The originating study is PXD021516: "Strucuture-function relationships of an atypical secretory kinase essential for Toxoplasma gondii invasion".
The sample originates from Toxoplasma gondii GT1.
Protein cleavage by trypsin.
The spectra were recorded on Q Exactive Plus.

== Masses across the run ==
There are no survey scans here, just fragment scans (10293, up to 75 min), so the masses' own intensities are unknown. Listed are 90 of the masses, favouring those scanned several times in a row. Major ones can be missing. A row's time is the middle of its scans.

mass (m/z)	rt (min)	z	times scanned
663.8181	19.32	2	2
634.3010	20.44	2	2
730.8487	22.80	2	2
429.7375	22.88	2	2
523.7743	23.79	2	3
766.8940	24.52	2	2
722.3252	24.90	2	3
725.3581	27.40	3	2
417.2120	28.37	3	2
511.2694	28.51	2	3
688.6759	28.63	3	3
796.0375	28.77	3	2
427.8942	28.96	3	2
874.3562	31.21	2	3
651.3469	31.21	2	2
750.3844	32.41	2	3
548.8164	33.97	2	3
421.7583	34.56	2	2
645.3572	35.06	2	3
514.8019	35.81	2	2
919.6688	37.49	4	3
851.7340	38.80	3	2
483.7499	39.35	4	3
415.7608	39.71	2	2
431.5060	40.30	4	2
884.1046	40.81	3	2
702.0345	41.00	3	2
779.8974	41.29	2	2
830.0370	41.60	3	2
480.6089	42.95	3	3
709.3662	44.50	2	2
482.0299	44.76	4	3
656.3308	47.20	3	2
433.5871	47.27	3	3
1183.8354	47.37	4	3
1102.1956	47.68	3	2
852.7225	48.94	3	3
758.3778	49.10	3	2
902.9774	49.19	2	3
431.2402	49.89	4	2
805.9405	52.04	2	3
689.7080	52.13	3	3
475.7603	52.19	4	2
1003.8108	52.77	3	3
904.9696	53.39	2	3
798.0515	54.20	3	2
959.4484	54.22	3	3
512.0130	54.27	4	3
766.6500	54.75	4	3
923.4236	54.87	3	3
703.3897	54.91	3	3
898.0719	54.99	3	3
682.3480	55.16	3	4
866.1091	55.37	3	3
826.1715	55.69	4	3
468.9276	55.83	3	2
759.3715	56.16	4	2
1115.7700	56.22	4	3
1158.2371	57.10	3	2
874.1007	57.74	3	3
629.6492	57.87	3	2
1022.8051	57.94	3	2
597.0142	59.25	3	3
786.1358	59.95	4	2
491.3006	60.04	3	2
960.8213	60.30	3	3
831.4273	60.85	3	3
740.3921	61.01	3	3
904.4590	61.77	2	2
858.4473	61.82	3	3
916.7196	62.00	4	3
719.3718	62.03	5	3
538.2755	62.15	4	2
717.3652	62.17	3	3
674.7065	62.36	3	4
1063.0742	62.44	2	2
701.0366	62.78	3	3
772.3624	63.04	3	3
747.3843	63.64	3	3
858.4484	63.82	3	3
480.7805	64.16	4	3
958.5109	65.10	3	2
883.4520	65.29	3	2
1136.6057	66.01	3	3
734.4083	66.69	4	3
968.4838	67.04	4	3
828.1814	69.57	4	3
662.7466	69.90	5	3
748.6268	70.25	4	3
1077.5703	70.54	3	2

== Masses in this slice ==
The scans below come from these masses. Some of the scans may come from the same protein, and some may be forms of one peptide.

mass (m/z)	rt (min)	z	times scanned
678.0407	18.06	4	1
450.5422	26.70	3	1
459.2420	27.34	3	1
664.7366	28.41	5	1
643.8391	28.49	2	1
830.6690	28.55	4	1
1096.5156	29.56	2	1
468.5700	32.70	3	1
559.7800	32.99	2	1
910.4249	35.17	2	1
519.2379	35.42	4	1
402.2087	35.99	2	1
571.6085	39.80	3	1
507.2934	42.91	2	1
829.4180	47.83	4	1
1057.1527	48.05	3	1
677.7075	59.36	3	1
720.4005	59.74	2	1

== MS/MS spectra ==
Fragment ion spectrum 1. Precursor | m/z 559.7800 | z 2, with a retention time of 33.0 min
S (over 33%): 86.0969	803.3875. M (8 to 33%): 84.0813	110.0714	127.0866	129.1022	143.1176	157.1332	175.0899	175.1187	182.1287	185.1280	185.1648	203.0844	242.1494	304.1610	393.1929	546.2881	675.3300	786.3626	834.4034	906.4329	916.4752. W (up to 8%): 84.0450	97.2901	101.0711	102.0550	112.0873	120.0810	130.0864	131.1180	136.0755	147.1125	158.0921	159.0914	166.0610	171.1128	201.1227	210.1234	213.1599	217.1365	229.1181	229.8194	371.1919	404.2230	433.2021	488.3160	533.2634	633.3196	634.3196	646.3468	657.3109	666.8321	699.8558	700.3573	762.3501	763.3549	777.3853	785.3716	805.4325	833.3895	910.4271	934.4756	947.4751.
Explained peaks: y1 +R (175.12) | y2 +E (304.16) | y3 +E (433.20) | y4 +I (546.29) | y5 +E (675.33) | y6 +Q (803.39) | y7 +I (916.48) | b2 +AM (203.08) | y1-NH3 (158.09) | y6-H2O (785.37) | y6-NH3 (786.36) | y6-H2O 2+ (393.19) | a2 (175.09) | internal IQ (242.15) | internal IQE (371.19) | E-H2O immonium (84.05) | L/I immonium (86.10) | Q immonium (101.07) | E immonium (102.06) | R-NH3 immonium (112.09)
Interpretation: AMIQEIEER (near certain, 99%)

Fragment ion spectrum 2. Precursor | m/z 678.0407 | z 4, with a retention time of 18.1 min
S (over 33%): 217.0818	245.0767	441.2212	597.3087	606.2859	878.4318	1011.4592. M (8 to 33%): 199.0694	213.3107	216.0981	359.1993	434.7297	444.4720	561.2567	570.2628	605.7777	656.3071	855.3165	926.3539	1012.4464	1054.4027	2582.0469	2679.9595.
Explained peaks: y3 +HER (441.22) | y5 +GV (597.31) | y9 (1011.46) | y10 2+ +Q (570.26) | y11 2+ +A (605.78) | y12 2+ +T (656.31) | b2 +DE (245.08) | b8 (855.32) | b9 +A (926.35) | b10 +Q (1054.40) | y10-H2O 2+ (561.26) | a2 (217.08) | internal QS (216.10)
Interpretation: DEAASHEDAQSQETAQGDNQGVHER (very likely, 90%)

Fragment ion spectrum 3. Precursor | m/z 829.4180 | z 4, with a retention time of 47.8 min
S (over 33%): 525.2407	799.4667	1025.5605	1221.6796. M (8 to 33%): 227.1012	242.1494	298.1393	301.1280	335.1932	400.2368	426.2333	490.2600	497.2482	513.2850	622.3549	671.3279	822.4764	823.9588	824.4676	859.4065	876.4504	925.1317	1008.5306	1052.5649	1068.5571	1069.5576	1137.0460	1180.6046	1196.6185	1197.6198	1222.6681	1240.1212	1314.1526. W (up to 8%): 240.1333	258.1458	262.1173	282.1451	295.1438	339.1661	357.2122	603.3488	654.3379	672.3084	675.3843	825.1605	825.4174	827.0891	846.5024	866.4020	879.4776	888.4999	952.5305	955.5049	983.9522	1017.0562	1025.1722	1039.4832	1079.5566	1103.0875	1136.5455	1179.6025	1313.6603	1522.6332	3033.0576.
Explained peaks: y4 (490.26) | y5 +I (603.35) | y7 +PV (799.47) | y7 2+ (400.24) | y9 +PE (1025.56) | y9 2+ (513.29) | y11 +PV (1221.68) | y12 2+ +K (675.38) | y15 2+ +PAE (823.96) | y17 2+ +EK (952.53) | y18 2+ +E (1017.06) | y19 2+ +A (1052.56) | y20 2+ +T (1103.09) | y22 2+ +NC[+57.0215] (1240.12) | y22 3+ (827.09) | y23 2+ +F (1313.66) | y24 3+ +F (925.13) | y27 3+ +GGW (1025.17) | b2 +QL (242.15) | y2-NH3 (258.15) | y9-NH3 (1008.53) | b3-NH3 (282.15) | b4-NH3 (339.17) | b5-NH3 (525.24) | b6-H2O (671.33) | b6-NH3 (672.31) | b13-H2O (1522.63) | b20-H2O 2+ (1136.55) | b20-NH3 2+ (1137.05) | parent-NH3 4+ (825.16) | internal PE (227.10) | internal FN (262.12) | internal FF (295.14) | internal PAE (298.14) | internal GGW (301.13) | internal EKPA (426.23) | internal PAEKPV (622.35) | y15 2+ isotope (824.47) | parent-NH3 4+ isotope (825.42) | y23 2+ isotope (1314.15)
Interpretation: QLGGWFFNC[+57.0215]TAEEKPAEKPVPEPVISQQK (near certain, 99%)

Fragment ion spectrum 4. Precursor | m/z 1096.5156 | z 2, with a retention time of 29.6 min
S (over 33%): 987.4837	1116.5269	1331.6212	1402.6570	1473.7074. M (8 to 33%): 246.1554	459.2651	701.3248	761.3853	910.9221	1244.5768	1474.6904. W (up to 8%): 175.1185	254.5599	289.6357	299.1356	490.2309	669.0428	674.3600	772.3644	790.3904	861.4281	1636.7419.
Explained peaks: y1 +R (175.12) | y2 +A (246.16) | y4 +NV (459.27) | y6 +SQ (674.36) | y7 +S (761.39) | y9 +PE (987.48) | y10 +E (1116.53) | y11 +Q (1244.58) | y12 +S (1331.62) | y13 +A (1402.66) | y14 +A (1473.71) | y15 +Y (1636.74) | y17 2+ +PS (910.92) | b8-H2O (701.32) | b9-H2O (772.36) | internal SGGP (299.14) | internal PSYAA (490.23)
Interpretation: GLSGGPSYAASQEPESSQNVAR (near certain, 99%)

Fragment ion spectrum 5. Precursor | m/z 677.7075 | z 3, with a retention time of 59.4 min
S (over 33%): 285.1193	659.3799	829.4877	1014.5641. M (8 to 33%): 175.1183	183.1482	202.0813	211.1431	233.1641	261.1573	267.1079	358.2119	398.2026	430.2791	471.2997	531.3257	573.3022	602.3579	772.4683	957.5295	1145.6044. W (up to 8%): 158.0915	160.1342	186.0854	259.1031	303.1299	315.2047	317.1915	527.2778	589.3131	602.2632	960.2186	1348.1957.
Explained peaks: y1 +R (175.12) | y3 +AA (317.19) | y4 +I (430.28) | y5 +T (531.33) | y6 +A (602.36) | y7 +G (659.38) | y8 +L (772.47) | y9 +G (829.49) | y10 +Q (957.53) | y11 +G (1014.56) | y12 +M (1145.60) | y12 2+ (573.30) | b2 +NS (202.08) | b3 +T (303.13) | y1-NH3 (158.09) | b3-H2O (285.12) | b4-H2O (398.20) | internal LP-CO (183.15) | internal GQ (186.09) | internal LP (211.14) | internal IF-CO (233.16) | internal IF (261.16) | internal PIF (358.21)
Interpretation: NSTLPIFIMGQGLGATIAAR (near certain, 99%)

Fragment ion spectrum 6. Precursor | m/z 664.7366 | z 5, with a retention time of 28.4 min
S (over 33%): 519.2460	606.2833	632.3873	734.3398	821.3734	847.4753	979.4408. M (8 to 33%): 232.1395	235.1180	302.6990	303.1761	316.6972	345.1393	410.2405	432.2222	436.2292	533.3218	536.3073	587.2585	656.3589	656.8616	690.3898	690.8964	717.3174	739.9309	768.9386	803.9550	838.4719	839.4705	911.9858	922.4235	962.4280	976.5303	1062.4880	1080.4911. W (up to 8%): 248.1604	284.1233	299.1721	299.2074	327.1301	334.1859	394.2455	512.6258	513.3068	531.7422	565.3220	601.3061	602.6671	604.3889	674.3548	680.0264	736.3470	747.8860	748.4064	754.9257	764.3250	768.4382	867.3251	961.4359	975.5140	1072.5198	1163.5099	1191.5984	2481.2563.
Explained peaks: y2 +GR (232.14) | y3 +A (303.18) | y4 +E (432.22) | y5 +S (519.25) | y6 +S (606.28) | y7 +Q (734.34) | y8 +S (821.37) | y9 +T (922.42) | y10 +G (979.44) | y11 +T (1080.49) | b3 +LGK (299.21) | b5 +PH (533.32) | b6 +V (632.39) | b6 2+ (316.70) | b10 2+ (513.31) | b14 2+ (690.39) | b15 2+ +V (739.93) | b16 2+ +G (768.44) | b16 3+ (512.63) | b17 2+ +A (803.96) | b17 3+ (536.31) | b18 2+ +S (847.48) | b18 3+ (565.32) | b19 2+ +E (911.99) | b21 3+ +QS (680.03) | y7-NH3 (717.32) | y10-H2O (961.44) | y10-NH3 (962.43) | y11-H2O (1062.49) | y11-H2O 2+ (531.74) | y12-H2O (1163.51) | b18-H2O 2+ (838.47) | b26-H2O (2481.26) | a6 (604.39) | internal PH (235.12) | internal PAD (284.12) | internal AVGA (299.17) | internal SEQ-H2O (327.13) | internal PHV (334.19) | internal SEQ (345.14) | internal PPAK (394.25) | b14 2+ isotope (690.90) | b16 2+ isotope (768.94)
Interpretation: LGKPHVPPAKPADAVGASEQSTTTGTSQSSEAGR (near certain, 99%)

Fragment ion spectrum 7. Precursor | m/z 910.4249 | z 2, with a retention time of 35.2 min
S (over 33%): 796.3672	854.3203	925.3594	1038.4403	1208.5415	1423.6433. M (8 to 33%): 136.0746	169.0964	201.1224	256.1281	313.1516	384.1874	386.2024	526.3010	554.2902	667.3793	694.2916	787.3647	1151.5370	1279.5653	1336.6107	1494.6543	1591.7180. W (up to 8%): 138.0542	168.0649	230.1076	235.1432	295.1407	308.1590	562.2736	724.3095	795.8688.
Explained peaks: y7 (694.29) | y8 +C[+57.0215] (854.32) | y9 +A (925.36) | y10 +L (1038.44) | y11 +L (1151.54) | y12 +G (1208.54) | y13 +A (1279.57) | y14 +G (1336.61) | y15 +S (1423.64) | y16 +A (1494.65) | y17 +P (1591.72) | y17 2+ (796.37) | y17-H2O 2+ (787.36) | b3-H2O (308.16) | a2 (201.12) | internal PA (169.10) | internal PAS (256.13) | internal PASG (313.15) | internal PASGA (384.19)
Interpretation: EVPASGAGLLAC[+57.0215]C[+57.0215]GGSTGR (near certain, 99%)

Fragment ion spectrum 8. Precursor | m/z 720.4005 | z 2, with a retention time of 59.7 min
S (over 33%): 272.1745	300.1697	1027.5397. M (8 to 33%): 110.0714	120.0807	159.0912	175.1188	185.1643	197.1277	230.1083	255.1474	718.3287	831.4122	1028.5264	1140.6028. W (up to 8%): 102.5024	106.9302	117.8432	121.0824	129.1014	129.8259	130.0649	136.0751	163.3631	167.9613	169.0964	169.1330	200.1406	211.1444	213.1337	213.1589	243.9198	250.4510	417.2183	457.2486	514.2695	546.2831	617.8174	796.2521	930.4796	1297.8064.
Explained peaks: y1 +R (175.12) | y4 +LEE (546.28) | y6 +GD (718.33) | y7 +L (831.41) | y8 +V (930.48) | y9 +P (1027.54) | y9 2+ (514.27) | b2 +WI (300.17) | a2 (272.17) | internal PV-CO (169.13) | internal VL-CO (185.16) | internal PV (197.13) | internal VL (213.16) | W immonium (159.09)
Interpretation: WILPVLGDLEER (near certain, 99%)

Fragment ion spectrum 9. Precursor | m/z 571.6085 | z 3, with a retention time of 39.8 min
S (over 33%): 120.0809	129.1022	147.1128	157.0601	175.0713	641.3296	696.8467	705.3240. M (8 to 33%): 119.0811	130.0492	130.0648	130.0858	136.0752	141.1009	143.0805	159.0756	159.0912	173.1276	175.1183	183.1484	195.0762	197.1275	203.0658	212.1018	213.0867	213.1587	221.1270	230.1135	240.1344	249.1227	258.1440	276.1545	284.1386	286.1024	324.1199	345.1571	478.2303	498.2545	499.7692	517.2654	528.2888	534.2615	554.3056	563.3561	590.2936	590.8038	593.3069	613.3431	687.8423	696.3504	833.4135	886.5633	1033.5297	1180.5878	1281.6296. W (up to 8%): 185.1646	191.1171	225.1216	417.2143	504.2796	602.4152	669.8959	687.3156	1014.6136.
Explained peaks: y1 +K (147.11) | y2 +E (276.15) | y4 +WQ (590.29) | y5 +D (705.32) | y6 +K (833.41) | y6 2+ (417.21) | y8 +SL (1033.53) | y8 2+ (517.27) | y9 +F (1180.59) | y9 2+ (590.80) | y10 +T (1281.63) | y10 2+ (641.33) | b2 +DS (203.07) | y1-H2O (129.10) | y1-NH3 (130.09) | y2-H2O (258.14) | y5-H2O (687.32) | y11-H2O 2+ (696.35) | y11-NH3 2+ (696.85) | b3-H2O (286.10) | a2 (175.07) | internal TQ-H2O (212.10) | internal TF-CO (221.13) | internal TQ (230.11) | internal TF (249.12) | internal TQTF (478.23) | F immonium (120.08) | W immonium (159.09)
Interpretation: DSTQTFSLKDWQEK (near certain, 99%)

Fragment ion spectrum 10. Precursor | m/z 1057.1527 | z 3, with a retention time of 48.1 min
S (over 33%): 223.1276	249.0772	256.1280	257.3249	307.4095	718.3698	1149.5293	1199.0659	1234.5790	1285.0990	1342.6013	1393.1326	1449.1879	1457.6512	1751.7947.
Explained peaks: y5 (718.37) | y14 (1751.79) | y19 2+ (1149.53) | y20 2+ +V (1199.07) | y21 2+ +A (1234.58) | y22 2+ +T (1285.10) | y23 2+ +D (1342.60) | y24 2+ +T (1393.13) | y25 2+ +E (1457.65) | b3 +SPA (256.13)
Interpretation: SPAETDTAVC[+57.0215]SSVIC[+57.0215]GSETKLEEWPYPR (very likely, 90%)

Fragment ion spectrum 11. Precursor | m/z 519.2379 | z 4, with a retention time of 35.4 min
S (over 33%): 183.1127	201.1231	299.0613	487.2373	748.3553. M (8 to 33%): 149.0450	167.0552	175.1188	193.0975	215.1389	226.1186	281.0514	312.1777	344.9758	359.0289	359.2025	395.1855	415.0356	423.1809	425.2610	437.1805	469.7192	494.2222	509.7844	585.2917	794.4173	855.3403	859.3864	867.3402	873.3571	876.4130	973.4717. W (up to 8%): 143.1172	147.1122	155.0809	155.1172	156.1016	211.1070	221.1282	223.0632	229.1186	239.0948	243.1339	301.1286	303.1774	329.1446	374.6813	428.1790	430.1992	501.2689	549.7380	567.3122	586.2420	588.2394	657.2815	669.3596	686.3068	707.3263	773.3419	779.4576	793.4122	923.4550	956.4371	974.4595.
Explained peaks: y1 +R (175.12) | y2 +H (312.18) | y3 +L (425.26) | y4 +C[+57.0215] (585.29) | y5 +Y (748.36) | y5 2+ (374.68) | y6 +Q (876.41) | y7 +P (973.47) | y7 2+ (487.24) | b2 +EV (229.12) | y6-NH3 (859.39) | y6-NH3 2+ (430.20) | y7-NH3 (956.44) | b2-H2O (211.11) | a2 (201.12) | internal PGMH (423.18) | internal PGMHY (586.24) | internal PGMHYA (657.28)
Interpretation: EVPGMHYATDPQYC[+57.0215]LHR (near certain, 99%)

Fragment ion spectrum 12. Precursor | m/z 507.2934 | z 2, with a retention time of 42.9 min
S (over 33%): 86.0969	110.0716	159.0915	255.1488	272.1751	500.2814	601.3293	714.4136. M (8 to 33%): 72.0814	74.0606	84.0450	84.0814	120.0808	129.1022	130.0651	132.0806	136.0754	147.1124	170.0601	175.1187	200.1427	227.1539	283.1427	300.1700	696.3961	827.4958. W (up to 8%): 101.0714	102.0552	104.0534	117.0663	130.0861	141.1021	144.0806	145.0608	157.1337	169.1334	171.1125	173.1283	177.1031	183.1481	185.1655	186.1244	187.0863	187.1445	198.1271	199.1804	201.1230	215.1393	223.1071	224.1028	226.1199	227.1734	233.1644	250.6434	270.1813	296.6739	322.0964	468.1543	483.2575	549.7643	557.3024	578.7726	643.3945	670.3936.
Explained peaks: y1 +R (175.12) | y4 +PVE (500.28) | y4 2+ (250.64) | y5 +T (601.33) | y6 +L (714.41) | y7 +L (827.50) | b2 +WL (300.17) | y4-NH3 (483.26) | y6-H2O (696.40) | a2 (272.18) | internal LT-CO (187.14) | internal LL-CO (199.18) | internal LT (215.14) | internal LL (227.17) | V immonium (72.08) | T immonium (74.06) | E-H2O immonium (84.05) | L/I immonium (86.10) | E immonium (102.06) | W immonium (159.09)
Interpretation: WLLTPVER (near certain, 99%)

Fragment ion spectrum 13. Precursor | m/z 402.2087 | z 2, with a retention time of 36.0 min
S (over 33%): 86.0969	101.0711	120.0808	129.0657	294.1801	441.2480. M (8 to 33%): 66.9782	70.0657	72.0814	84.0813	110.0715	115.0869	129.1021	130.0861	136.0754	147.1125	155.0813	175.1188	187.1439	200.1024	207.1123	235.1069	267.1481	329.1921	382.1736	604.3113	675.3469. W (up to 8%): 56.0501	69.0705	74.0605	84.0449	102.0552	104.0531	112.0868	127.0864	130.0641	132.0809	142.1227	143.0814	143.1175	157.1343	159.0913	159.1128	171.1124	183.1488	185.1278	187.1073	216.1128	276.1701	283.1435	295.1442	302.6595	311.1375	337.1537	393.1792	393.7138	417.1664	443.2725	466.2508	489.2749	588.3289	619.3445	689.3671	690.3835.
Explained peaks: y1 +K (147.11) | y2 +F (294.18) | y3 +F (441.25) | y4 +Y (604.31) | y4 2+ (302.66) | y5 +A (675.35) | b2 +GA (129.07) | b3 +A (200.10) | y1-H2O (129.10) | y1-NH3 (130.09) | y2-H2O (276.17) | a2 (101.07) | internal AA-CO (115.09) | internal AA (143.08) | internal AY-CO (207.11) | internal AY (235.11) | internal FF-CO (267.15) | internal YF-CO (283.14) | internal FF (295.14) | internal YF (311.14) | internal AYF (382.17) | K-NH3 immonium (84.08) | F immonium (120.08) | Y immonium (136.08)
Interpretation: GAAYFFK (near certain, 99%)

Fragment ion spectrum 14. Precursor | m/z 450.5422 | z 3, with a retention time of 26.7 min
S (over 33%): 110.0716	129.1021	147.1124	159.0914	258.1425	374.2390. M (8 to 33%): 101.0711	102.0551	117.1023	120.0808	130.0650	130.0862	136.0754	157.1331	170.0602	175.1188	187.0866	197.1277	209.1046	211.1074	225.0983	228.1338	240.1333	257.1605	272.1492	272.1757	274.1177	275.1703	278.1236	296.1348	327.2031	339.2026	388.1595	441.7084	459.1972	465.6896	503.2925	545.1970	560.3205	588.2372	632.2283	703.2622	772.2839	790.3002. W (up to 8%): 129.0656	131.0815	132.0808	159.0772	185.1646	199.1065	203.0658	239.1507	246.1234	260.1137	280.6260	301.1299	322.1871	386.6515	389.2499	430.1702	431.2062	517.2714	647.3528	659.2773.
Explained peaks: y1 +K (147.11) | y2 +Q (275.17) | y3 +V (374.24) | y4 +W (560.32) | y5 +S (647.35) | b2 +AS (159.08) | b3 +H (296.13) | b4 +Y (459.20) | b5 +E (588.24) | b6 +D (703.26) | b7 +S (790.30) | y1-H2O (129.10) | y1-NH3 (130.09) | y2-H2O (257.16) | y2-NH3 (258.14) | y4-NH3 2+ (272.15) | b3-H2O (278.12) | b7-H2O (772.28) | b7-H2O 2+ (386.65) | a2 (131.08) | a4 (431.21) | internal DS (203.07) | internal SH (225.10) | internal VQ (228.13) | internal SW-CO (246.12) | internal SW (274.12) | internal HY (301.13) | internal SHY (388.16) | internal HYE (430.17) | internal HYED (545.20) | Q immonium (101.07) | E immonium (102.06) | H immonium (110.07) | Y immonium (136.08) | W immonium (159.09)
Interpretation: ASHYEDSWVQK (near certain, 99%)

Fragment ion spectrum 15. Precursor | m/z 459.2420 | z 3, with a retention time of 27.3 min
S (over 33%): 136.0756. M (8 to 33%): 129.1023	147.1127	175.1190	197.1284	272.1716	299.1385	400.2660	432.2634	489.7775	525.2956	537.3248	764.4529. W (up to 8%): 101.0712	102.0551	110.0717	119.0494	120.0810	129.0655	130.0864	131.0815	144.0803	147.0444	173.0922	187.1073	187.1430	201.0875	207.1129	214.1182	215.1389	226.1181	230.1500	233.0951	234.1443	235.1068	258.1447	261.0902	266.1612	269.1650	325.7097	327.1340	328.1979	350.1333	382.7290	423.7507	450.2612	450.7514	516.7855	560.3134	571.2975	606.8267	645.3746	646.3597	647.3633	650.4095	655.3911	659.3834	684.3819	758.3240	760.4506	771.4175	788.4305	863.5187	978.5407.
Explained peaks: y1 +R (175.12) | y2 +P (272.17) | y3 +K (400.27) | y4 +H (537.32) | y4 2+ (269.17) | y5 +L (650.41) | y5 2+ (325.71) | y6 +N (764.45) | y6 2+ (382.73) | y7 +V (863.52) | y7 2+ (432.26) | y8 +D (978.54) | y8 2+ (489.78) | y9 2+ +A (525.30) | y10 2+ +Y (606.83) | b2 +YY (327.13) | y7-NH3 2+ (423.75) | y9-NH3 2+ (516.79) | a2 (299.14) | internal YA-CO (207.11) | internal VN (214.12) | internal YA (235.11) | internal HK (266.16) | internal YAD (350.13) | H immonium (110.07) | Y immonium (136.08)
Interpretation: YYADVNLHKPR (near certain, 99%)

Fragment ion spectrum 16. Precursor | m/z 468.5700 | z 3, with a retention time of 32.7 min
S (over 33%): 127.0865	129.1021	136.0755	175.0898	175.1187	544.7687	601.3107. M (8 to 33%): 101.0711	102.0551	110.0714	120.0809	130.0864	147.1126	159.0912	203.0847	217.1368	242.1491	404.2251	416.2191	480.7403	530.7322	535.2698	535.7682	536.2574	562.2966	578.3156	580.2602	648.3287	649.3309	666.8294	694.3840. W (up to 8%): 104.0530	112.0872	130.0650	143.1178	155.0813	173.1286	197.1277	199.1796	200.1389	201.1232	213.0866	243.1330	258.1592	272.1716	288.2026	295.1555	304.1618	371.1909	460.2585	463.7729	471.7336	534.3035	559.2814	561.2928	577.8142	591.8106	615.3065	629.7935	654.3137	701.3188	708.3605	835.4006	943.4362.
Against scan 1, the neutral mass is about 285.14 Da heavier. Shared peaks include scan 1's b2, y1 and y2.
Explained peaks: y1 +R (175.12) | y2 +E (304.16) | y3 +R (460.26) | y4 2+ +E (295.16) | y6 2+ +IE (416.22) | y7 2+ +E (480.74) | y8 2+ +Q (544.77) | y9 2+ +I (601.31) | y10 2+ +M (666.83) | b2 +AM (203.08) | y5-NH3 (701.32) | y7-H2O 2+ (471.73) | y8-H2O 2+ (535.77) | y8-NH3 2+ (536.26) | a2 (175.09) | internal IQ (242.15) | internal EI (243.13) | internal IQE (371.19) | Q immonium (101.07) | E immonium (102.06) | M immonium (104.05) | R-NH3 immonium (112.09)
Interpretation: AMIQEIEERER (near certain, 99%)

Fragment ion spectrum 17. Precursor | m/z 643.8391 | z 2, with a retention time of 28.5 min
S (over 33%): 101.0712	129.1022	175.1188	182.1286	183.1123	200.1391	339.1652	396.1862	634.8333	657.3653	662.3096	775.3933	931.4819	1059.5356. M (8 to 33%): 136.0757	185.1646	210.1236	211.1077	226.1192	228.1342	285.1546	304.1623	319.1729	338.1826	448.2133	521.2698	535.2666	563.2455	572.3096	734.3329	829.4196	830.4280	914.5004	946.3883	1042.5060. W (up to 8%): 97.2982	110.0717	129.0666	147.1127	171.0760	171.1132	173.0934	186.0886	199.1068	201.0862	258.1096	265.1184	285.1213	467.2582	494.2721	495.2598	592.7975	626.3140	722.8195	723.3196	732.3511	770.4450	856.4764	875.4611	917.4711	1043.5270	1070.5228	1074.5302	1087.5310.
Explained peaks: y1 +R (175.12) | y3 +SG (319.17) | y4 +E (448.21) | y5 +D (563.25) | y6 +V (662.31) | y7 +I (775.39) | y9 +GV (931.48) | y10 +Q (1059.54) | b2 +QV (228.13) | y10-NH3 (1042.51) | y10-H2O 2+ (521.27) | b2-H2O (210.12) | b2-NH3 (211.11) | b3-H2O (338.18) | b3-NH3 (339.17) | b4-NH3 (396.19) | b5-H2O (494.27) | b5-NH3 (495.26) | a1 (101.07) | a2 (200.14) | parent-H2O 2+ (634.83) | internal QG (186.09) | internal VQG (285.15)
Interpretation: QVQGVIVDESGR (near certain, 99%)

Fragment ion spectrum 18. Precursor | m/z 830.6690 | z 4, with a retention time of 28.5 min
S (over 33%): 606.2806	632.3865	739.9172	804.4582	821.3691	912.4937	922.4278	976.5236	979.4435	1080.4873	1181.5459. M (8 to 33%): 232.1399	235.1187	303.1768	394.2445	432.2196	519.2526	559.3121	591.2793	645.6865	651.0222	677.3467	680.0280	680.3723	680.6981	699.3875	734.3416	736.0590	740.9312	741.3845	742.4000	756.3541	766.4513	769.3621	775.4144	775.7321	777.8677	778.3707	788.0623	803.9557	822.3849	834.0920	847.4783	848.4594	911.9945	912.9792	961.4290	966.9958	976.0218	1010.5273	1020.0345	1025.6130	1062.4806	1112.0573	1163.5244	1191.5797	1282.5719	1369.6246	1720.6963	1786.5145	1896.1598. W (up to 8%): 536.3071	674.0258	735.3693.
The same neutral mass as scan 6, at another charge and at about the same time. The peaks in common include that scan's y4, y5, y6, y7, y8, y9, y10 and y11.
Explained peaks: y2 +GR (232.14) | y3 +A (303.18) | y4 +E (432.22) | y5 +S (519.25) | y6 +S (606.28) | y7 +Q (734.34) | y8 +S (821.37) | y9 +T (922.43) | y10 +G (979.44) | y11 +T (1080.49) | y12 +T (1181.55) | y12 2+ (591.28) | y13 +T (1282.57) | y14 +S (1369.62) | b6 (632.39) | b10 (1025.61) | b15 2+ (739.92) | b17 2+ +GA (803.96) | b17 3+ (536.31) | b18 2+ +S (847.48) | b19 2+ +E (911.99) | b20 2+ +Q (976.02) | b20 3+ (651.02) | b21 3+ +S (680.03) | y10-H2O (961.43) | y11-H2O (1062.48) | y12-H2O (1163.52) | b21-H2O 2+ (1010.53) | b23-NH3 2+ (1112.06) | internal PH (235.12) | internal PPAK (394.24)
Interpretation: LGKPHVPPAKPADAVGASEQSTTTGTSQSSEAGR (near certain, 99%)

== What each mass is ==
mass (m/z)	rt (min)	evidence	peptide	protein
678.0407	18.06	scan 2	DEAASHEDAQSQETAQGDNQGVHER	Serine aminopeptidase S33 domain-containing protein (S7UP07)
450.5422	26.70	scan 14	ASHYEDSWVQK	Serine aminopeptidase S33 domain-containing protein (S7UP07)
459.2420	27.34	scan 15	YYADVNLHKPR	non-specific serine/threonine protein kinase (S7WDT1)
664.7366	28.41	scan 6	LGKPHVPPAKPADAVGASEQSTTTGTSQSSEAGR	Serine aminopeptidase S33 domain-containing protein (S7UP07)
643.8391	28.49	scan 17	QVQGVIVDESGR	Serine aminopeptidase S33 domain-containing protein (S7UP07)
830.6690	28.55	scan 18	LGKPHVPPAKPADAVGASEQSTTTGTSQSSEAGR	Serine aminopeptidase S33 domain-containing protein (S7UP07)
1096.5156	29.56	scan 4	GLSGGPSYAASQEPESSQNVAR	non-specific serine/threonine protein kinase (S7WDT1)
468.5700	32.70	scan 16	AMIQEIEERER	Serine aminopeptidase S33 domain-containing protein (S7UP07)
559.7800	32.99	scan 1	AMIQEIEER	Serine aminopeptidase S33 domain-containing protein (S7UP07)
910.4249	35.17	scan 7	EVPASGAGLLAC[+57.0215]C[+57.0215]GGSTGR	Serine aminopeptidase S33 domain-containing protein (S7UP07)
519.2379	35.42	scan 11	EVPGMHYATDPQYC[+57.0215]LHR	Serine aminopeptidase S33 domain-containing protein (S7UP07)
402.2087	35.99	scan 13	GAAYFFK	Serine aminopeptidase S33 domain-containing protein (S7UP07)
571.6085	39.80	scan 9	DSTQTFSLKDWQEK	Serine aminopeptidase S33 domain-containing protein (S7UP07)
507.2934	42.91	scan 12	WLLTPVER	Serine aminopeptidase S33 domain-containing protein (S7UP07)
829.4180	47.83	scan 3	QLGGWFFNC[+57.0215]TAEEKPAEKPVPEPVISQQK	Serine aminopeptidase S33 domain-containing protein (S7UP07)
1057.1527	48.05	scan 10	SPAETDTAVC[+57.0215]SSVIC[+57.0215]GSETKLEEWPYPR	Serine aminopeptidase S33 domain-containing protein (S7UP07)
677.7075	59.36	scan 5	NSTLPIFIMGQGLGATIAAR	Serine aminopeptidase S33 domain-containing protein (S7UP07)
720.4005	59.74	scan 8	WILPVLGDLEER	Serine aminopeptidase S33 domain-containing protein (S7UP07)

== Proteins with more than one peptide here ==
- Scans 1, 2, 3, 5, 6, 7, 8, 9, 10, 11, 12, 13, 14, 16, 17 and 18: 15 peptides of Serine aminopeptidase S33 domain-containing protein (TGGT1_286580, S7UP07). These scans cover residues 14-41, 133-143, 193-212, 223-273, 397-418, 520-526, 656-680, 749-767, 795-805, 816-844, 849-860 and 926-937 of its 955 residues.
- Scans 4 and 15: 2 peptides of non-specific serine/threonine protein kinase (TGGT1_263070, S7WDT1). These scans cover residues 115-147 of its 539 residues.